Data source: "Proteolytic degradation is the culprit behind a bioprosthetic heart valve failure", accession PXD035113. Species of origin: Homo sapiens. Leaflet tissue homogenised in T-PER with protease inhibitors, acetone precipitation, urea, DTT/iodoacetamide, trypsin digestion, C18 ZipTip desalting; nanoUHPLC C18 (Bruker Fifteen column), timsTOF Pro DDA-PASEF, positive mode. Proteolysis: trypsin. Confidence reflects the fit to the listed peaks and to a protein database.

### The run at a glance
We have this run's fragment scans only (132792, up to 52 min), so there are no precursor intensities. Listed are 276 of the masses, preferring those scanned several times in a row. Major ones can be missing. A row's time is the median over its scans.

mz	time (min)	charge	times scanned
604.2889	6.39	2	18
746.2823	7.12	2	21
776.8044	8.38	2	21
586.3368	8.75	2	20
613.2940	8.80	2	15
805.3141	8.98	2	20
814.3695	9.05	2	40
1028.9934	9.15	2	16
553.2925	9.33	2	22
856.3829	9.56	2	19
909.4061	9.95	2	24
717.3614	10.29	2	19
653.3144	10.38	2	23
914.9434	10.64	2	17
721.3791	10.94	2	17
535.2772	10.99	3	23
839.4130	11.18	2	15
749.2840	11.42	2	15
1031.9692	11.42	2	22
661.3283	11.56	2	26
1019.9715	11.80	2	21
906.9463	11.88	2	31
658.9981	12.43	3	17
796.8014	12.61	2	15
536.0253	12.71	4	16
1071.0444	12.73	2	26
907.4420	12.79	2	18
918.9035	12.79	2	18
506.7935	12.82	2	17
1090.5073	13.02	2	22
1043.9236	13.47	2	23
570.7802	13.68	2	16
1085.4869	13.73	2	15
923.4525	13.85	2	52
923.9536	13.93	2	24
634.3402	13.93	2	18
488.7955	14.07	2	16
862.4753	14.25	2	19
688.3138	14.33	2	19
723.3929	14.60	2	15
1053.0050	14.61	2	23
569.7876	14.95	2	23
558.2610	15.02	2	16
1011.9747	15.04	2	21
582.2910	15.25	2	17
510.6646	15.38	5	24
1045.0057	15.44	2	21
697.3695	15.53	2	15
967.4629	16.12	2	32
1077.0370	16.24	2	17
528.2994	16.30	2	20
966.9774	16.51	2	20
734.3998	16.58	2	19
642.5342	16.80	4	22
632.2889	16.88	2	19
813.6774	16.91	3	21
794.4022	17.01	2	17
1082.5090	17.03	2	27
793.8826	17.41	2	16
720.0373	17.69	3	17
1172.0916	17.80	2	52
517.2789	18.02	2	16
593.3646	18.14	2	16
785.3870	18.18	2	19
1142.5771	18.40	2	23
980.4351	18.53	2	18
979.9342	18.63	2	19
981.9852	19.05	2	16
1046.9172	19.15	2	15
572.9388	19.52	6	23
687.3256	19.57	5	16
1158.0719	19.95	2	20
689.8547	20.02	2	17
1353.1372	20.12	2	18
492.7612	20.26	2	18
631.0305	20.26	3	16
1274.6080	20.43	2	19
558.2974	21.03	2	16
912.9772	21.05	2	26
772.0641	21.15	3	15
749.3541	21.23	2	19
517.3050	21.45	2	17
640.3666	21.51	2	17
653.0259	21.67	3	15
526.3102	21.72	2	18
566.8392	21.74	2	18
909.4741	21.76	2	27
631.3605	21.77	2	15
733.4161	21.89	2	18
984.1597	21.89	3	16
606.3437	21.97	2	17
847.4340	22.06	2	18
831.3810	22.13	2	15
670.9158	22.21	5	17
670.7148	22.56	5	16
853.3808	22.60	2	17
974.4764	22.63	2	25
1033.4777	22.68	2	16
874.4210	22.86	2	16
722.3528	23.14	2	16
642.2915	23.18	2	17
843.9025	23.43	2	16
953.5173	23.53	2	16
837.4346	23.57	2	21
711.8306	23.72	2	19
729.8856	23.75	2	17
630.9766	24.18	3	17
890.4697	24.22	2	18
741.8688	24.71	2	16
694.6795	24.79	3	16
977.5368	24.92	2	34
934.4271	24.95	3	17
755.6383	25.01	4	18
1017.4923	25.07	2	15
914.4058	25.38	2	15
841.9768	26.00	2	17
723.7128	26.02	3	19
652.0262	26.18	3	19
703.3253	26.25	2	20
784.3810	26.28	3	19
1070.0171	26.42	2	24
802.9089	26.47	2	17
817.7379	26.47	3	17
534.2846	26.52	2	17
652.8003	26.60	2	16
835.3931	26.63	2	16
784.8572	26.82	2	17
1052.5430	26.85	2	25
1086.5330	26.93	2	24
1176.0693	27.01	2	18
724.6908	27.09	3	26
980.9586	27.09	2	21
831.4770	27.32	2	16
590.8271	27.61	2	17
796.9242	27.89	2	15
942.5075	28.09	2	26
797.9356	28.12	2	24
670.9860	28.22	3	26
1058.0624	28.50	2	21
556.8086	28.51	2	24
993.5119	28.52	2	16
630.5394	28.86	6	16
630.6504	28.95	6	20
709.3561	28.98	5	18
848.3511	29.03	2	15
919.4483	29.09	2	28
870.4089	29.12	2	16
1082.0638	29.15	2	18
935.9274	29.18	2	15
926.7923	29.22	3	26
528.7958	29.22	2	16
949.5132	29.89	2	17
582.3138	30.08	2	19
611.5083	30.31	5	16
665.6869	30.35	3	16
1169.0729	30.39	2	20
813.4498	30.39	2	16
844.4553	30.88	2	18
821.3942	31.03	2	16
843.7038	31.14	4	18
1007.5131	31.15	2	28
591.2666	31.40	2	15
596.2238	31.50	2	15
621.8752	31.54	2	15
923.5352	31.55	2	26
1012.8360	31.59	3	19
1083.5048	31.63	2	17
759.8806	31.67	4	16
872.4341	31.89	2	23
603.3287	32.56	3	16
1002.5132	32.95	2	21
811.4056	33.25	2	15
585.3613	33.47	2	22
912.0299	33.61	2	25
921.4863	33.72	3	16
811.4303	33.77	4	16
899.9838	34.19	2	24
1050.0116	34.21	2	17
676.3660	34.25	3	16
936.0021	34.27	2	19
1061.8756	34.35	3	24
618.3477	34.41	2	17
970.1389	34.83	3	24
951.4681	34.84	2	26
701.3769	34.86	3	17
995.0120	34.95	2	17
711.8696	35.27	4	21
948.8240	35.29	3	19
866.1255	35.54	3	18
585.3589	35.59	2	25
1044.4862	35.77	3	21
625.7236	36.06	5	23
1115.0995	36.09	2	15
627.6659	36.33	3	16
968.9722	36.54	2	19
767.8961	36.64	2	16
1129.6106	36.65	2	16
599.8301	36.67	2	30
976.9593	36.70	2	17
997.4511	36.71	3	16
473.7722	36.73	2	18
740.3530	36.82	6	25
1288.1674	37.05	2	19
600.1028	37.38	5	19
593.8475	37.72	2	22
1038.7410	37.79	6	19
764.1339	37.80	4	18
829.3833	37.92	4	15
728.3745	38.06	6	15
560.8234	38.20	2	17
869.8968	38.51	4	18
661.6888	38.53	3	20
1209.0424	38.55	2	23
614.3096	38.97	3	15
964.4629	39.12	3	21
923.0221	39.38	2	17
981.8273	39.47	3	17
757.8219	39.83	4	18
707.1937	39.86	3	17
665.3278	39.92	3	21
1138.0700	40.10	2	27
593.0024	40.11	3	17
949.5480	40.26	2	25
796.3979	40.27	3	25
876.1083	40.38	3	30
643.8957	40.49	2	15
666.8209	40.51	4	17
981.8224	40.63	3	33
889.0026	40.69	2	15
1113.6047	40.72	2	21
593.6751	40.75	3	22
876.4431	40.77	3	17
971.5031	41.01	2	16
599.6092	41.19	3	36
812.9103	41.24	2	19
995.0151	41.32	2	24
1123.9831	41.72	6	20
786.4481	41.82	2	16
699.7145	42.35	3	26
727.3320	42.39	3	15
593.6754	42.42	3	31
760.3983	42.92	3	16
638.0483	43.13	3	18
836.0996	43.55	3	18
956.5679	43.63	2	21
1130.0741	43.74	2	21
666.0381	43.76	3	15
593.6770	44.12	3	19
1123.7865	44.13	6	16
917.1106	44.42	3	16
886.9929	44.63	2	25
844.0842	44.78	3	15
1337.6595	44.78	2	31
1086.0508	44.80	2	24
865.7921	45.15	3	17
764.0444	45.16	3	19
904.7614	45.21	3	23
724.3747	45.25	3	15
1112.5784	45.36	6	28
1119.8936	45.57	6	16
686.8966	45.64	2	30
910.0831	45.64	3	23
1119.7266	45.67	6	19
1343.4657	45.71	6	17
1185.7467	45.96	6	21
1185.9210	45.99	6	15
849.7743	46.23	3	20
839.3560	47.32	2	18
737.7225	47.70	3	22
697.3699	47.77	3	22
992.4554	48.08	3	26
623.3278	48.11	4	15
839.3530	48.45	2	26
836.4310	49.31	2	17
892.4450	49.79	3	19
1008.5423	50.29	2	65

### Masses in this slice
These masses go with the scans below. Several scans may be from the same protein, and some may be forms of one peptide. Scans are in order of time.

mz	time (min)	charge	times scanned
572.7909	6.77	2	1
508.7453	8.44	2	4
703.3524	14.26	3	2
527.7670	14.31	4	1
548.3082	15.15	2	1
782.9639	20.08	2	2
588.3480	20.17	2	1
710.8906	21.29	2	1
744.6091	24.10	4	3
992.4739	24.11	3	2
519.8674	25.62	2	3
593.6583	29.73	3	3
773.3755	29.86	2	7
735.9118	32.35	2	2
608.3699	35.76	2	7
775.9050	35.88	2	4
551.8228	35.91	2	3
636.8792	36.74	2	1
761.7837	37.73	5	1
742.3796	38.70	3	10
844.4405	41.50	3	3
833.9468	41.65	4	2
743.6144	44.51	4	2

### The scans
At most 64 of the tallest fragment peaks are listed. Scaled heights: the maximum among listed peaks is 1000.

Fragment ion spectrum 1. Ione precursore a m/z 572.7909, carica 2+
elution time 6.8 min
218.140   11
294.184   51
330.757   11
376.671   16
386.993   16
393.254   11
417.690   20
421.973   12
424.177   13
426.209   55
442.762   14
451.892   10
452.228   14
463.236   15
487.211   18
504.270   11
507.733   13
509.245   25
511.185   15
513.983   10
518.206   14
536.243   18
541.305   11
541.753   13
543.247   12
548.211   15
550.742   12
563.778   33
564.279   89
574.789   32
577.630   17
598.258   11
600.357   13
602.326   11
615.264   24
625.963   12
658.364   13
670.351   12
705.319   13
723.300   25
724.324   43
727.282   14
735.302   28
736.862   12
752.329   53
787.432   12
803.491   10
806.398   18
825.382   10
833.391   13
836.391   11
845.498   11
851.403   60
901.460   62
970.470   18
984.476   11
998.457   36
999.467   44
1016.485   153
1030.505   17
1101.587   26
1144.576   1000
Peptide call: KDNEQHVFK
Posterior probability: 0.99
Source protein: Complement factor B (CFB, P00751)
Ions assigned:
294.18  y2
393.25  y3
658.36  y5
901.46  y7
1016.49  y8
487.21  b4
615.26  b5
752.33  b6
376.67  b6^2
851.40  b7
426.21  b7^2
998.46  b8
999.47  y8-17
598.26  b5-17
735.30  b6-17
833.39  b7-18
417.69  b7-17^2
563.78  prec-18^2
564.28  prec-17^2
1144.58  prec

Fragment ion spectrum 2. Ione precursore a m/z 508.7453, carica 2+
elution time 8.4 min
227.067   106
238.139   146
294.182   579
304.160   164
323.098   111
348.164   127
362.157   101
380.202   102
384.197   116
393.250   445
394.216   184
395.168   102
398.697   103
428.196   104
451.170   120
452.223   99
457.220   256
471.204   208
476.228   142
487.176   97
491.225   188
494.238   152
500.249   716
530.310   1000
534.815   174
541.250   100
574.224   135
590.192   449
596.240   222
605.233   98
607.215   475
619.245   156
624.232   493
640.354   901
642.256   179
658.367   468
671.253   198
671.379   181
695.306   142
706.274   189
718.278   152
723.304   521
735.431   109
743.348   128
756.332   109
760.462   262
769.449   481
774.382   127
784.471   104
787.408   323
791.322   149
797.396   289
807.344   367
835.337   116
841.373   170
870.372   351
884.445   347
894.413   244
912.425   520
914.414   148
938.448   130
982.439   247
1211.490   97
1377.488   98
Compared with scan 1, the neutral mass is about 128.09 Da lighter. Recurring here: scan 1's y2, y3 and y5. Moved by the same mass, divided by the ion's charge: scan 1's b5 to 487.18 (b4 here), b6 to 624.23 (b5 here), b7 to 723.30 (b6 here), b7^2 to 362.16 (b6^2 here), b8 to 870.37 (b7 here).
Peptide call: DNEQHVFK
Posterior probability: 0.99
Source protein: Complement factor B (CFB, P00751)
Ions assigned:
294.18  y2
393.25  y3
530.31  y4
658.37  y5
787.41  y6
487.18  b4
624.23  b5
723.30  b6
362.16  b6^2
870.37  b7
607.22  b5-17
706.27  b6-17
596.24  a5
695.31  a6
395.17  EQH internal
494.24  EQHV internal

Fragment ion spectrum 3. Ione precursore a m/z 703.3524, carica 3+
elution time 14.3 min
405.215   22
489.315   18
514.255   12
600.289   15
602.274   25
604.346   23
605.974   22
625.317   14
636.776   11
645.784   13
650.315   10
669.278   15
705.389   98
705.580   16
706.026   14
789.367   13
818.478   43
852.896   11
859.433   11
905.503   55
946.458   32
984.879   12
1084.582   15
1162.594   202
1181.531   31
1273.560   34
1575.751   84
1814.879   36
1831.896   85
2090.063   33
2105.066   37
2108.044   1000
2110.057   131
Peptide call: YIQKPDNSPC(+57.02)SITDSVKR
Posterior probability: 0.99
Source protein: Target of Nesh-SH3 (ABI3BP, Q7Z7G0)
Ions assigned:
489.32  y4
604.35  y5
705.39  y6
818.48  y7
905.50  y8
1162.59  y10
625.32  y11^2
1575.75  y14
1831.90  y16
405.22  b3
859.43  b7
946.46  b8
602.27  b10^2
645.78  b11^2
1814.88  y16-17
1273.56  b11-17
636.78  b11-18^2
2108.04  prec

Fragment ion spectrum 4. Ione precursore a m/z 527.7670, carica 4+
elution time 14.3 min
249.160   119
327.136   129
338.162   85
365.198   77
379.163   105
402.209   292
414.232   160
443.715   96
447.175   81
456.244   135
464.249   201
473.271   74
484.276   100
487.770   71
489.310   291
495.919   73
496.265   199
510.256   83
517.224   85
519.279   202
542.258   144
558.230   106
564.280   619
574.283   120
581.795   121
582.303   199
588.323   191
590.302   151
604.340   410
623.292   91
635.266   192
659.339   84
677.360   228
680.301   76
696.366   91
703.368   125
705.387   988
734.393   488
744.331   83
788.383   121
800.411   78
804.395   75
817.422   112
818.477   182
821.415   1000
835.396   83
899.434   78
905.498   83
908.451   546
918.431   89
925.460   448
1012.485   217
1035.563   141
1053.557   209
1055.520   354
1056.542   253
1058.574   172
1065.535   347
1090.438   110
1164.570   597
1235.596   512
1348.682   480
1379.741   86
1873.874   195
Same neutral mass as scan 3, at another charge and at about the same time. The peaks in common include scan 3's y4, y5, y6, y7 and y8.
Peptide call: YIQKPDNSPC(+57.02)SITDSVKR
Posterior probability: 0.90
Source protein: Target of Nesh-SH3 (ABI3BP, Q7Z7G0)
Ions assigned:
489.31  y4
604.34  y5
705.39  y6
818.48  y7
905.50  y8
1065.54  y9
581.80  y10^2
788.38  y14^2
744.33  b13-17^2
249.16  a2
Further peaks fit a co-eluting peptide: FSSGITGC(+57.02)VK (2+), giving b4 379.16, y5 564.28, y6 677.36, y8 821.42, y9 908.45

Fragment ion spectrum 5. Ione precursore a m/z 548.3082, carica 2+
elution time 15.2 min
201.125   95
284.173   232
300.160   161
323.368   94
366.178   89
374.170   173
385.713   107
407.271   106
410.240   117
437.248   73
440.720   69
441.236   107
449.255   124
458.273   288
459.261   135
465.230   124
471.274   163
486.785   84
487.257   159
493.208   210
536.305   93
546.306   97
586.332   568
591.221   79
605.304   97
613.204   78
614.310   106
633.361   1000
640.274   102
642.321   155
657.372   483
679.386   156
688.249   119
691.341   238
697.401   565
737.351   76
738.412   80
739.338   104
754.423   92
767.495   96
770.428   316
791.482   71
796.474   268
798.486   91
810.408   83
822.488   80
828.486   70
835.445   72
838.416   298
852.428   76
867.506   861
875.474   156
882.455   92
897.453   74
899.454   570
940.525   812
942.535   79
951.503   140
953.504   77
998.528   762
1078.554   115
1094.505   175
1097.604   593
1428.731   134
Peptide call: N(+0.98)LAVSQVVHK
Posterior probability: 0.85
Source protein: Alpha-1-antichymotrypsin (SERPINA3, P01011)
Ions assigned:
284.17  y2
697.40  y6
796.47  y7
867.51  y8
300.16  b3
614.31  b6
679.39  y6-18
201.13  a2

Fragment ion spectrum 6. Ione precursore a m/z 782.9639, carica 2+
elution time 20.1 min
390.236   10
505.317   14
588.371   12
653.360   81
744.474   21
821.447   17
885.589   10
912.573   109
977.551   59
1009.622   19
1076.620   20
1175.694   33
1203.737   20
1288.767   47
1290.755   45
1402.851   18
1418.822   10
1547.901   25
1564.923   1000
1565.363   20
Peptide call: YLIVVRPAPPPSQK
Posterior probability: 0.99
Source protein: Target of Nesh-SH3 (ABI3BP, Q7Z7G0)
Ions assigned:
653.36  y6
821.45  y8
977.55  y9
1076.62  y10
1175.69  y11
1288.77  y12
390.24  b3
588.37  b5
744.47  b6
912.57  b8
1009.62  b9
505.32  b9^2
1203.74  b11
1290.76  b12
1418.82  b13
1564.92  prec

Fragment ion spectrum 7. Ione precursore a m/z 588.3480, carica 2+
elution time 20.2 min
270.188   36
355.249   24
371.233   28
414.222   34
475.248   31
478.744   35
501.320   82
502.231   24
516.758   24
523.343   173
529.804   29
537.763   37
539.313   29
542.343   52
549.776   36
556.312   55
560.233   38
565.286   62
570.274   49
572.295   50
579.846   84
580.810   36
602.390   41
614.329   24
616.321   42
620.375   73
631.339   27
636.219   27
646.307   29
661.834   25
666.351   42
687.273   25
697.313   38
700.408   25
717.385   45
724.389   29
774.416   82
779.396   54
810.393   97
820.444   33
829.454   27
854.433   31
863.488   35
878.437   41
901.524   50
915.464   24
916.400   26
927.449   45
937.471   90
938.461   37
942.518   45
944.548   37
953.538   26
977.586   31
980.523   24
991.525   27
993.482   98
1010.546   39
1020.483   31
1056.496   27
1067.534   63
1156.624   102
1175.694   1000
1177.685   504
Compared with scan 6, the neutral mass is about 389.23 Da lighter. Shifted by that mass: scan 6's b6 to 355.25 (b3 here), b8 to 523.34 (b5 here), b12 to 901.52 (b9 here).
Peptide call: VVRPAPPPSQK
Posterior probability: 0.60
Source protein: Target of Nesh-SH3 (ABI3BP, Q7Z7G0), if the peptide is right
Ions assigned:
556.31  y5
724.39  y7
355.25  b3
523.34  b5
901.52  b9
529.80  y10-18^2
602.39  b6-18
700.41  b7-17
579.85  prec-17^2
1175.69  prec

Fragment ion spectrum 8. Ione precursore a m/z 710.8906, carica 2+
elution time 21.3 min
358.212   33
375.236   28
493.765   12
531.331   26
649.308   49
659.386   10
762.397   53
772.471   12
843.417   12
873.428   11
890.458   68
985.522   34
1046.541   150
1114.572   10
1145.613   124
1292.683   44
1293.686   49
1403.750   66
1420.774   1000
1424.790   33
Peptide call: KFVGVQLC(+57.02)NSLR
Posterior probability: 0.99
Source protein: Target of Nesh-SH3 (ABI3BP, Q7Z7G0)
Ions assigned:
649.31  y5
762.40  y6
890.46  y7
1145.61  y10
1292.68  y11
375.24  b3
531.33  b5
659.39  b6
772.47  b7
1046.54  b9
873.43  y7-17
358.21  b3-17
1420.77  prec
1293.69  y11 13C

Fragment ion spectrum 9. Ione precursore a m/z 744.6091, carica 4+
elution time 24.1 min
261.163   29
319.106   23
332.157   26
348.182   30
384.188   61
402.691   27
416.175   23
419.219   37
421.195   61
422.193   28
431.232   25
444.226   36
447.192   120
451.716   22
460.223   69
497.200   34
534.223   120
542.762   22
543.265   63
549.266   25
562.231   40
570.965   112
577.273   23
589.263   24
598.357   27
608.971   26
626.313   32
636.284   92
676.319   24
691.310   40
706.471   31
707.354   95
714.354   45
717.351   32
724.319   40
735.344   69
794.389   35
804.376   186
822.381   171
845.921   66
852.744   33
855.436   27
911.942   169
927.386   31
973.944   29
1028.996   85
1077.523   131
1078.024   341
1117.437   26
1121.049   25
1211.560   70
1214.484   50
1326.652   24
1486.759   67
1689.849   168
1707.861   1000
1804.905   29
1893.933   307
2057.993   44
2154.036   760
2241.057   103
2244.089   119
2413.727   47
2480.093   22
Peptide call: FLC(+57.02)TGGVSPYADPNTC(+57.02)RGDSGGPLIVHK
Posterior probability: 0.90
Source protein: Complement factor B (CFB, P00751)
Ions assigned:
706.47  y6
1707.86  y16
911.94  y17^2
1893.93  y18
1029.00  y19^2
2154.04  y20
1077.52  y20^2
2241.06  y21
1121.05  y21^2
261.16  b2
421.20  b3
636.28  b6
735.34  b7
822.38  b8
2480.09  b24
1689.85  y16-18
845.92  y16-17^2
1804.91  y17-18
717.35  b7-18
804.38  b8-18
707.35  a7
794.39  a8
319.11  C(+57.02)TG internal

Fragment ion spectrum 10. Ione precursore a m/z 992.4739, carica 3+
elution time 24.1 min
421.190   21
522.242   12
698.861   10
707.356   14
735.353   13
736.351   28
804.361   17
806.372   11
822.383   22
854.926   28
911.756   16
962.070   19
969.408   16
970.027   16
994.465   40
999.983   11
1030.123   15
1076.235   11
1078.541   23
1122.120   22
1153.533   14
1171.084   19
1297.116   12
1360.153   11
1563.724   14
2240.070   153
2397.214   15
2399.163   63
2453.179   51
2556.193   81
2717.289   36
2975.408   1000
Same neutral mass as scan 9, in a different charge state and at about the same time. The peaks in common include scan 9's b3, b7 and b8.
Peptide call: FLC(+57.02)TGGVSPYADPNTC(+57.02)RGDSGGPLIVHK
Posterior probability: 0.60
Source protein: Complement factor B (CFB, P00751), if the peptide is right
Ions assigned:
421.19  b3
522.24  b4
735.35  b7
822.38  b8
1153.53  b11
1297.12  b25^2
804.36  b8-18
707.36  a7
2975.41  prec

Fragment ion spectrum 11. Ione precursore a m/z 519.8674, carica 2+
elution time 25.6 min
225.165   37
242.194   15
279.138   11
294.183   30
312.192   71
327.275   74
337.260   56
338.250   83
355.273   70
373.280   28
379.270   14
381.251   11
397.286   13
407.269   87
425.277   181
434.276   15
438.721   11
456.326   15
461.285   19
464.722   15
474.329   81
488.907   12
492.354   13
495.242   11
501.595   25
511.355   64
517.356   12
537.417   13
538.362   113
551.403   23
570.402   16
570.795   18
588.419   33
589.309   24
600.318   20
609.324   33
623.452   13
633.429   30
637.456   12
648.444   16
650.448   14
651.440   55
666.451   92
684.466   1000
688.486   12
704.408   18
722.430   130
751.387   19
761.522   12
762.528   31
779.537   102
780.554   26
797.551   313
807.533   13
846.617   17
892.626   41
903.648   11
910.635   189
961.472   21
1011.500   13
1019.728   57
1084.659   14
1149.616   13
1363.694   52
Peptide call: KLIPITIIK
Posterior probability: 0.99
Source protein: Target of Nesh-SH3 (ABI3BP, Q7Z7G0)
Ions assigned:
373.28  y3
474.33  y4
684.47  y6
797.55  y7
910.64  y8
355.27  b3
666.45  b6
779.54  b7
892.63  b8
456.33  y4-18
337.26  b3-18
338.25  b3-17
648.44  b6-18
761.52  b7-18
327.28  a3
511.36  prec-17^2
294.18  PIT-18 internal
312.19  PIT internal
425.28  IPIT internal
538.36  PITII internal

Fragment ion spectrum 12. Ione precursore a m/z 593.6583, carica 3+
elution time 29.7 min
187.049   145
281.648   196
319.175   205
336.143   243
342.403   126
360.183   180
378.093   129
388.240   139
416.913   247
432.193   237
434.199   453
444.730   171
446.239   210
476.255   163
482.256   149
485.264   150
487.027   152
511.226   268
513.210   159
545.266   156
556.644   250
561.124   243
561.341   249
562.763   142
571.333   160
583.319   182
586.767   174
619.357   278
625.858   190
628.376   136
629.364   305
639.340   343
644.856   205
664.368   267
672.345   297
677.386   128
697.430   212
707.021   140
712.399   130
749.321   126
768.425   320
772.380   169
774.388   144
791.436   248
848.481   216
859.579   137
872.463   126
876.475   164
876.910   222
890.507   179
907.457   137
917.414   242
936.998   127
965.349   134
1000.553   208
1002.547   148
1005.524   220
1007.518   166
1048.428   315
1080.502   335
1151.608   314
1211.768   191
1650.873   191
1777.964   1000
Peptide call: GVLFYGPPGC(+57.02)GKTLLAK as its M+1 isotope
Posterior probability: 0.60
Other possibilities: PIPRSTYGSTTNDKLK as its M+1 isotope, 0.10
More than one peptide fits the precursor and some of the fragments.
Source protein: Transitional endoplasmic reticulum ATPase (VCP, P55072), if the peptide is right
Ions assigned (top candidate):
890.51  y8
571.33  y11^2
1777.96  prec

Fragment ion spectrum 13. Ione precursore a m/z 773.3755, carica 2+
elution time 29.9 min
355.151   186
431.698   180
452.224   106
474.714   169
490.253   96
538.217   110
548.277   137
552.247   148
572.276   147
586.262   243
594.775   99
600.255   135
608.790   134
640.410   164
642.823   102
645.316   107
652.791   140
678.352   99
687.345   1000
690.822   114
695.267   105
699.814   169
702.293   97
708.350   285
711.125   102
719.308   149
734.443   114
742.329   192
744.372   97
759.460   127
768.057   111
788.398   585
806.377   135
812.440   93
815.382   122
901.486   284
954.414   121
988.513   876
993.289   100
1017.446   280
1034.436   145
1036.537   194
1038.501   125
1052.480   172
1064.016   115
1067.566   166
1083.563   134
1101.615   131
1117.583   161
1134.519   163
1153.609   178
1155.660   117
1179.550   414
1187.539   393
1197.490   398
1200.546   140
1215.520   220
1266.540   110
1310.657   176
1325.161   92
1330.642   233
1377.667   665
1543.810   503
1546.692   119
Peptide call: unidentified

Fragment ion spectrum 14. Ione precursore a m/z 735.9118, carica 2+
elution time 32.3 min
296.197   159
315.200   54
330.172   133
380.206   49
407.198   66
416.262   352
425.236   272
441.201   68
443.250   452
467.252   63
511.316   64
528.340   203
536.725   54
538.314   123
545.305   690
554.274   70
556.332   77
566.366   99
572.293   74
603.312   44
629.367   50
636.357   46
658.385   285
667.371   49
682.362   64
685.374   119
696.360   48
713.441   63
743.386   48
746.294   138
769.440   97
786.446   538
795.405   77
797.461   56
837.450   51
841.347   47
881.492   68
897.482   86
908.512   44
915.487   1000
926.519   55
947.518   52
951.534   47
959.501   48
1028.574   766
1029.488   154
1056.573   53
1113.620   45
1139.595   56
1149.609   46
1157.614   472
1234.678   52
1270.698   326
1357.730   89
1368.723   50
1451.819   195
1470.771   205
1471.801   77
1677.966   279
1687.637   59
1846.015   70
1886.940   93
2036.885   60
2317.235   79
Peptide call: LSLEIEQLELQR
Posterior probability: 0.99
Source protein: C4b-binding protein alpha chain (C4BPA, P04003)
Ions assigned:
416.26  y3
545.31  y4
658.39  y5
786.45  y6
915.49  y7
1028.57  y8
1157.61  y9
1270.70  y10
1357.73  y11
443.25  b4
556.33  b5
685.37  b6
926.52  b8
897.48  y7-18
1139.60  y9-18
296.20  b3-18
425.24  b4-18
667.37  b6-18
908.51  b8-18
528.34  a5

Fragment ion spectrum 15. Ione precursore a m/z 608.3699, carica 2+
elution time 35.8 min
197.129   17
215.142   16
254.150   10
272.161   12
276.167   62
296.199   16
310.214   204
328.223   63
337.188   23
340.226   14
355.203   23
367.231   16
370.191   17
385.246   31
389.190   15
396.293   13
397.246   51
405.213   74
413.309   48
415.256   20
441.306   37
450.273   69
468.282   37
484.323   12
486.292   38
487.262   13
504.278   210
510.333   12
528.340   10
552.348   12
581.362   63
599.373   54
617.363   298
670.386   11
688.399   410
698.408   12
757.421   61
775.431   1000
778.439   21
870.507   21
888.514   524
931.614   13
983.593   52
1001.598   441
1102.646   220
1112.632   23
Peptide call: ITLLSALVETR
Posterior probability: 0.99
Source protein: Alpha-1-antichymotrypsin (SERPINA3, P01011)
Ions assigned:
276.17  y2
405.21  y3
504.28  y4
617.36  y5
688.40  y6
775.43  y7
888.51  y8
1001.60  y9
1102.65  y10
215.14  b2
328.22  b3
441.31  b4
528.34  b5
599.37  b6
670.39  y6-18
757.42  y7-18
870.51  y8-18
983.59  y9-18
197.13  b2-18
310.21  b3-18
510.33  b5-18
581.36  b6-18
413.31  a4
254.15  LSA-18 internal
272.16  LSA internal
385.25  LLSA internal
415.26  TLLS internal

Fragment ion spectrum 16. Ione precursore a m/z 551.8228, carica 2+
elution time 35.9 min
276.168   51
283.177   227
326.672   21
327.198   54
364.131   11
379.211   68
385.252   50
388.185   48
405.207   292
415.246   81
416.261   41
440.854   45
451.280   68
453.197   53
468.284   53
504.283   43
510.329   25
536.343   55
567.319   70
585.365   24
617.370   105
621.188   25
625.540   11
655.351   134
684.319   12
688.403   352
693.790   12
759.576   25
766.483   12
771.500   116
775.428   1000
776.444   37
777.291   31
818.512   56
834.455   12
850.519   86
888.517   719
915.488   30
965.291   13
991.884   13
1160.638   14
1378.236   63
Relative to scan 15, this peptide measures about 113.09 Da lighter. The peaks in common include that scan's y2, y3, y4, y5, y6, y7 and y8.
Peptide call: TLLSALVETR
Posterior probability: 0.90
Source protein: Alpha-1-antichymotrypsin (SERPINA3, P01011)
Ions assigned:
276.17  y2
405.21  y3
504.28  y4
617.37  y5
688.40  y6
775.43  y7
888.52  y8
388.19  y3-17
379.21  y7-18^2
468.28  b5-18

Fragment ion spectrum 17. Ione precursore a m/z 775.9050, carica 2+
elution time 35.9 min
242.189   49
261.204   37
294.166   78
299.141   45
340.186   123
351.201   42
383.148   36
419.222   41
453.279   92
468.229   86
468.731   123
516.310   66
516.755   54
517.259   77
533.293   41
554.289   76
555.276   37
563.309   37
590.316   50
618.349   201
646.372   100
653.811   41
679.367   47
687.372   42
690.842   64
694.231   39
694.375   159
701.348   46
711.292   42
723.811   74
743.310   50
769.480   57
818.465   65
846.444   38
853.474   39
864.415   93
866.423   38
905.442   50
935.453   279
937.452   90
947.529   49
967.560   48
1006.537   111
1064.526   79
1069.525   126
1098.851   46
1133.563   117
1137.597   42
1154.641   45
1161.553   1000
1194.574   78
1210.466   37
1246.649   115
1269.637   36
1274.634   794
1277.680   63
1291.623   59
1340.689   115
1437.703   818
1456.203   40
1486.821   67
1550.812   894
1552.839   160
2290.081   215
Peptide call: LPASLM(+15.99)FEISDALK
Posterior probability: 0.90
Source protein: Target of Nesh-SH3 (ABI3BP, Q7Z7G0)
Ions assigned:
533.29  y5
646.37  y6
1069.53  y9
1269.64  y11
1340.69  y12
905.44  b8
1291.62  b12
351.20  b4-18
1550.81  prec

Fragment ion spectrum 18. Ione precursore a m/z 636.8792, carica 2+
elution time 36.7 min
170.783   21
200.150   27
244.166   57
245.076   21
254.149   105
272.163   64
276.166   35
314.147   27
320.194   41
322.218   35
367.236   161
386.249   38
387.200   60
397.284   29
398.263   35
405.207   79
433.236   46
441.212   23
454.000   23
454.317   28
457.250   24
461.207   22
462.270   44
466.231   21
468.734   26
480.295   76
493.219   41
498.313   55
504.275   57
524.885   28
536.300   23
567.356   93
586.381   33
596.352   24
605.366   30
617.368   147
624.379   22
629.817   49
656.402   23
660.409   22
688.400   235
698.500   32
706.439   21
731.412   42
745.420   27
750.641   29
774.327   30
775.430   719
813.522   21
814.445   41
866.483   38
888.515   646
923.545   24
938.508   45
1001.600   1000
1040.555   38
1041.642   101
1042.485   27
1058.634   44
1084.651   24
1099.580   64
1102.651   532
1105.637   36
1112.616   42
Against scan 15, this peptide measures about 57.02 Da heavier. Recurring here: scan 15's y3, y4, y5, y6, y7, y8, y9 and y10. Moved by the same mass: that scan's b2 to 272.16, b6 to 656.40.
Peptide call: (+57.02)-ITLLSALVETR
Posterior probability: 0.80
Source protein: Alpha-1-antichymotrypsin (SERPINA3, P01011), if the peptide is right
Ions assigned:
276.17  y2
405.21  y3
504.28  y4
617.37  y5
688.40  y6
775.43  y7
888.52  y8
1001.60  y9
1102.65  y10
272.16  b2
656.40  b6
387.20  y3-18
1084.65  y10-18
254.15  b2-18
367.24  b3-18
567.36  b5-18
244.17  a2

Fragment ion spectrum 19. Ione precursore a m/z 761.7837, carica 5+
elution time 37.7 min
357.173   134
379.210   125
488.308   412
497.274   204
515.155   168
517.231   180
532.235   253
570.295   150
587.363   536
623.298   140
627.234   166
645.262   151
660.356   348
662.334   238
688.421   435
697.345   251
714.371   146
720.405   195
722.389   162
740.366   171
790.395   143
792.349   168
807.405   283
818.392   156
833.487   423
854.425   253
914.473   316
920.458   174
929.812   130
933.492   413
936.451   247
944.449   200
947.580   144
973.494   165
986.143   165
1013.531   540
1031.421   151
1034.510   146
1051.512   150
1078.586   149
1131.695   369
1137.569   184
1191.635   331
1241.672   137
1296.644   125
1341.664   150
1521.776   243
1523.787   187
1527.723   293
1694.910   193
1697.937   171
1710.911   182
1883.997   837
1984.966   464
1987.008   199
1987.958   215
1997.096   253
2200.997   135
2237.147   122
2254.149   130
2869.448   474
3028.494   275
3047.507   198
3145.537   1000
Peptide call: KWVM(+15.99)VPMMSLHHLTIPYFRDEELSC(+57.02)TVVELK
Posterior probability: 0.60
Source protein: Alpha-1-antichymotrypsin (SERPINA3, P01011), if the peptide is right
Ions assigned:
488.31  y4
688.42  y6
944.45  y15^2
1984.97  y16
662.33  y16^3
3145.54  y26
660.36  b5
379.21  b6^2
854.43  b14^2
1341.66  y22-17^2
740.37  b6-17

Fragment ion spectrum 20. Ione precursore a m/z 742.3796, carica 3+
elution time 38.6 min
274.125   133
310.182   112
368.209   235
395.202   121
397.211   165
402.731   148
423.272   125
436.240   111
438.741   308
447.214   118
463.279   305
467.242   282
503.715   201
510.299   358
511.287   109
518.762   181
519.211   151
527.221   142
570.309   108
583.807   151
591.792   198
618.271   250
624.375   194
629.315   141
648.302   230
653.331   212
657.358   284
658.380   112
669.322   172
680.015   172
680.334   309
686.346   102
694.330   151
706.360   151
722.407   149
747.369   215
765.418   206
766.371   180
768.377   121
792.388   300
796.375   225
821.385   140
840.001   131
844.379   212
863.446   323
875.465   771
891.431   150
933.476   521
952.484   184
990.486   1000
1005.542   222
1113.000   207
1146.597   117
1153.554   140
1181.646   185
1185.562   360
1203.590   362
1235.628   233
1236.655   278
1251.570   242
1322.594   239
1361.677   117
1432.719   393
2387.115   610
Peptide call: GTHVDLGLASANVDFAFSLYK
Posterior probability: 0.99
Source protein: Alpha-1-antichymotrypsin (SERPINA3, P01011)
Ions assigned:
310.18  y2
510.30  y4
657.36  y5
875.47  y7
990.49  y8
1203.59  y10
1361.68  y12
1432.72  y13
395.20  b4
680.33  b7
397.21  b8^2
1235.63  b13
629.32  y11-17^2
933.48  b10-18
467.24  b10-18^2

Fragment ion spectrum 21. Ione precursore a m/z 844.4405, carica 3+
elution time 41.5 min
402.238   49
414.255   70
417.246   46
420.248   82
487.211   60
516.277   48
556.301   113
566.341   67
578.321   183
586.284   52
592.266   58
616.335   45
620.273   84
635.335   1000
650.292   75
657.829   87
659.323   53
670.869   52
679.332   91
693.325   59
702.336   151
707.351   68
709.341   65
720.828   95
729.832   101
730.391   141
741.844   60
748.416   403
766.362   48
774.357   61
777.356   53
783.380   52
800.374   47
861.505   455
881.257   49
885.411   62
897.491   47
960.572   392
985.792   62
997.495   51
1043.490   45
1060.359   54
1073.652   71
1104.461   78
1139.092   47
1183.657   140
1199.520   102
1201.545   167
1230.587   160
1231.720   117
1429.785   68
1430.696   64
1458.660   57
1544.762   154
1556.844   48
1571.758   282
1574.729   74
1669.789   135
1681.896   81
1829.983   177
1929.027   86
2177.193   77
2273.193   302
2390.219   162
Peptide call: AADPTFVMGHAMATGLVLIGTGSSVK
Posterior probability: 0.90
Source protein: Tetratricopeptide repeat protein 38 (TTC38, Q5R3I4)
Ions assigned:
420.25  y4
578.32  y6
635.34  y7
748.42  y8
861.51  y9
960.57  y10
1073.65  y11
1231.72  y13
1829.98  y19
1929.03  y20
702.34  b7
1458.66  b15
729.83  b15^2
1571.76  b16
402.24  y4-18
1681.90  y18-17
720.83  b15-18^2
777.36  b16-18^2

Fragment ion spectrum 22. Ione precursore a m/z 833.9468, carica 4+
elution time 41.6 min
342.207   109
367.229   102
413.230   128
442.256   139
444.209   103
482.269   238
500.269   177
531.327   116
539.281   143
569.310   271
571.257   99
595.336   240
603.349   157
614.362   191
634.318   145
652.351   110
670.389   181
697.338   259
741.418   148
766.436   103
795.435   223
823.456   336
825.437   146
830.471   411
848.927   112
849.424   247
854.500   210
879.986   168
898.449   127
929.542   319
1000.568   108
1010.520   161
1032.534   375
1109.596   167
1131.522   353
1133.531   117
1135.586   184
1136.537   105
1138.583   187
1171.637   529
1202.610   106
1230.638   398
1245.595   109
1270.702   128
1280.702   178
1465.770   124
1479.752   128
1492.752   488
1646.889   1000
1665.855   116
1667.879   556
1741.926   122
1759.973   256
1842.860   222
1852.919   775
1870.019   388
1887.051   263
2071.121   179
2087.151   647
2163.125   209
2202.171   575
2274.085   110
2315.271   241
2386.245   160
Peptide call: KNPREDYLDVYVFGVGPLVNQVNINALASK
Posterior probability: 0.90
Source protein: Complement factor B (CFB, P00751)
Ions assigned:
603.35  y6
830.47  y8
929.54  y9
1171.64  y11
1270.70  y12
1131.52  b9
697.34  b11^2
1492.75  b12
848.93  b14^2
898.45  b15^2
1852.92  b16
1138.58  b20^2
1202.61  b21^2
2386.25  b21-18
Further peaks fit a co-eluting peptide: ALLDSLQLGPDSLTVHLIHEVTK (3+), giving b5 500.27, b8 854.50, b18 1887.05, y19 2087.15, y20 2202.17

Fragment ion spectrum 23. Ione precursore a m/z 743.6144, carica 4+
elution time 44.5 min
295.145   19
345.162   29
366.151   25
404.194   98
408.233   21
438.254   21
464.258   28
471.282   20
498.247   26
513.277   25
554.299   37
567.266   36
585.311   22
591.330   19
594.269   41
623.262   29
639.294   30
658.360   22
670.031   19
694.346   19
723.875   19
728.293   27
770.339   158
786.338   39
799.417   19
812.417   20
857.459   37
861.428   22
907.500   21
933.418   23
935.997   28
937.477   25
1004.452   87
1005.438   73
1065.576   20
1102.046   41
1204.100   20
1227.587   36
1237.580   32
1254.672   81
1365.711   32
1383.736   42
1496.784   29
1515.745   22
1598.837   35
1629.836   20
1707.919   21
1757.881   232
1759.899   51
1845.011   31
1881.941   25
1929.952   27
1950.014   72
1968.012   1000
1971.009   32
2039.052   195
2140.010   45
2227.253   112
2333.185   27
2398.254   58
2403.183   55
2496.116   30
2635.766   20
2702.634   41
Peptide call: FFLC(+57.02)AMYAPIC(+57.02)TLEFLHDPIKPC(+57.02)K
Posterior probability: 0.99
Source protein: Secreted frizzled-related protein 4 (SFRP4, Q6FHJ7)
Ions assigned:
404.19  y3
857.46  y7
554.30  y9^2
1254.67  y10
1383.74  y11
1496.78  y12
799.42  y13^2
1757.88  y14
936.00  y15^2
1968.01  y16
2039.05  y17
2333.19  y19
295.15  b2
408.23  b3
639.29  b5
770.34  b6
933.42  b7
1004.45  b8
1365.71  y11-18
1950.01  y16-18
345.16  LC(+57.02)A internal
366.15  AMY internal
585.31  PIC(+57.02)TL internal

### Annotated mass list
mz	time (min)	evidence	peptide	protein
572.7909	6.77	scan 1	KDNEQHVFK	CFB
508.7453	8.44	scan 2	DNEQHVFK	CFB
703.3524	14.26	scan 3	YIQKPDNSPC(+57.02)SITDSVKR	ABI3BP
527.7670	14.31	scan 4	YIQKPDNSPC(+57.02)SITDSVKR	ABI3BP
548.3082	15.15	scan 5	N(+0.98)LAVSQVVHK	SERPINA3
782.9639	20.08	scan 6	YLIVVRPAPPPSQK	ABI3BP
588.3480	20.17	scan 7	VVRPAPPPSQK (uncertain)	ABI3BP, if the peptide is right
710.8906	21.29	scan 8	KFVGVQLC(+57.02)NSLR	ABI3BP
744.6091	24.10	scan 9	FLC(+57.02)TGGVSPYADPNTC(+57.02)RGDSGGPLIVHK	CFB
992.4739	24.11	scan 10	FLC(+57.02)TGGVSPYADPNTC(+57.02)RGDSGGPLIVHK (uncertain)	CFB, if the peptide is right
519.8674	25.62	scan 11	KLIPITIIK	ABI3BP
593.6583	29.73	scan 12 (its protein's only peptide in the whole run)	GVLFYGPPGC(+57.02)GKTLLAK as its M+1 isotope (uncertain)	VCP, if the peptide is right (rests on one peptide)
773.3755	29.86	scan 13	unassigned	-
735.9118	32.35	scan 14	LSLEIEQLELQR	C4BPA
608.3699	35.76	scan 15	ITLLSALVETR	SERPINA3
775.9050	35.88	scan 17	LPASLM(+15.99)FEISDALK	ABI3BP
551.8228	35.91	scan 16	TLLSALVETR	SERPINA3
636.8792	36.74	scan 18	(+57.02)-ITLLSALVETR (uncertain)	SERPINA3, if the peptide is right
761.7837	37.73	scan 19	KWVM(+15.99)VPMMSLHHLTIPYFRDEELSC(+57.02)TVVELK (uncertain)	SERPINA3, if the peptide is right
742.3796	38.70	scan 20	GTHVDLGLASANVDFAFSLYK	SERPINA3
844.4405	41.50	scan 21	AADPTFVMGHAMATGLVLIGTGSSVK	TTC38
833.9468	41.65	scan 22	KNPREDYLDVYVFGVGPLVNQVNINALASK	CFB
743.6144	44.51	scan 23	FFLC(+57.02)AMYAPIC(+57.02)TLEFLHDPIKPC(+57.02)K	SFRP4

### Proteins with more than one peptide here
- Scans 1, 2, 9 and 22: 4 peptides of Complement factor B (CFB, P00751). These scans cover residues 416-454 and 680-707 of its 764 residues. Scan 10 may belong here too.
- Scans 3, 4, 6, 8, 11 and 17: 5 peptides of Target of Nesh-SH3 (ABI3BP, Q7Z7G0). These scans cover residues 92-105, 239-247, 287-300, 798-815 and 968-979 of its 1068 residues. Scan 7 may belong here too.
- Scans 5, 15, 16 and 20: 4 peptides of Alpha-1-antichymotrypsin (SERPINA3, P01011). These scans cover residues 42-62, 351-360 and 380-390 of its 423 residues. Scans 18 and 19 may belong here too.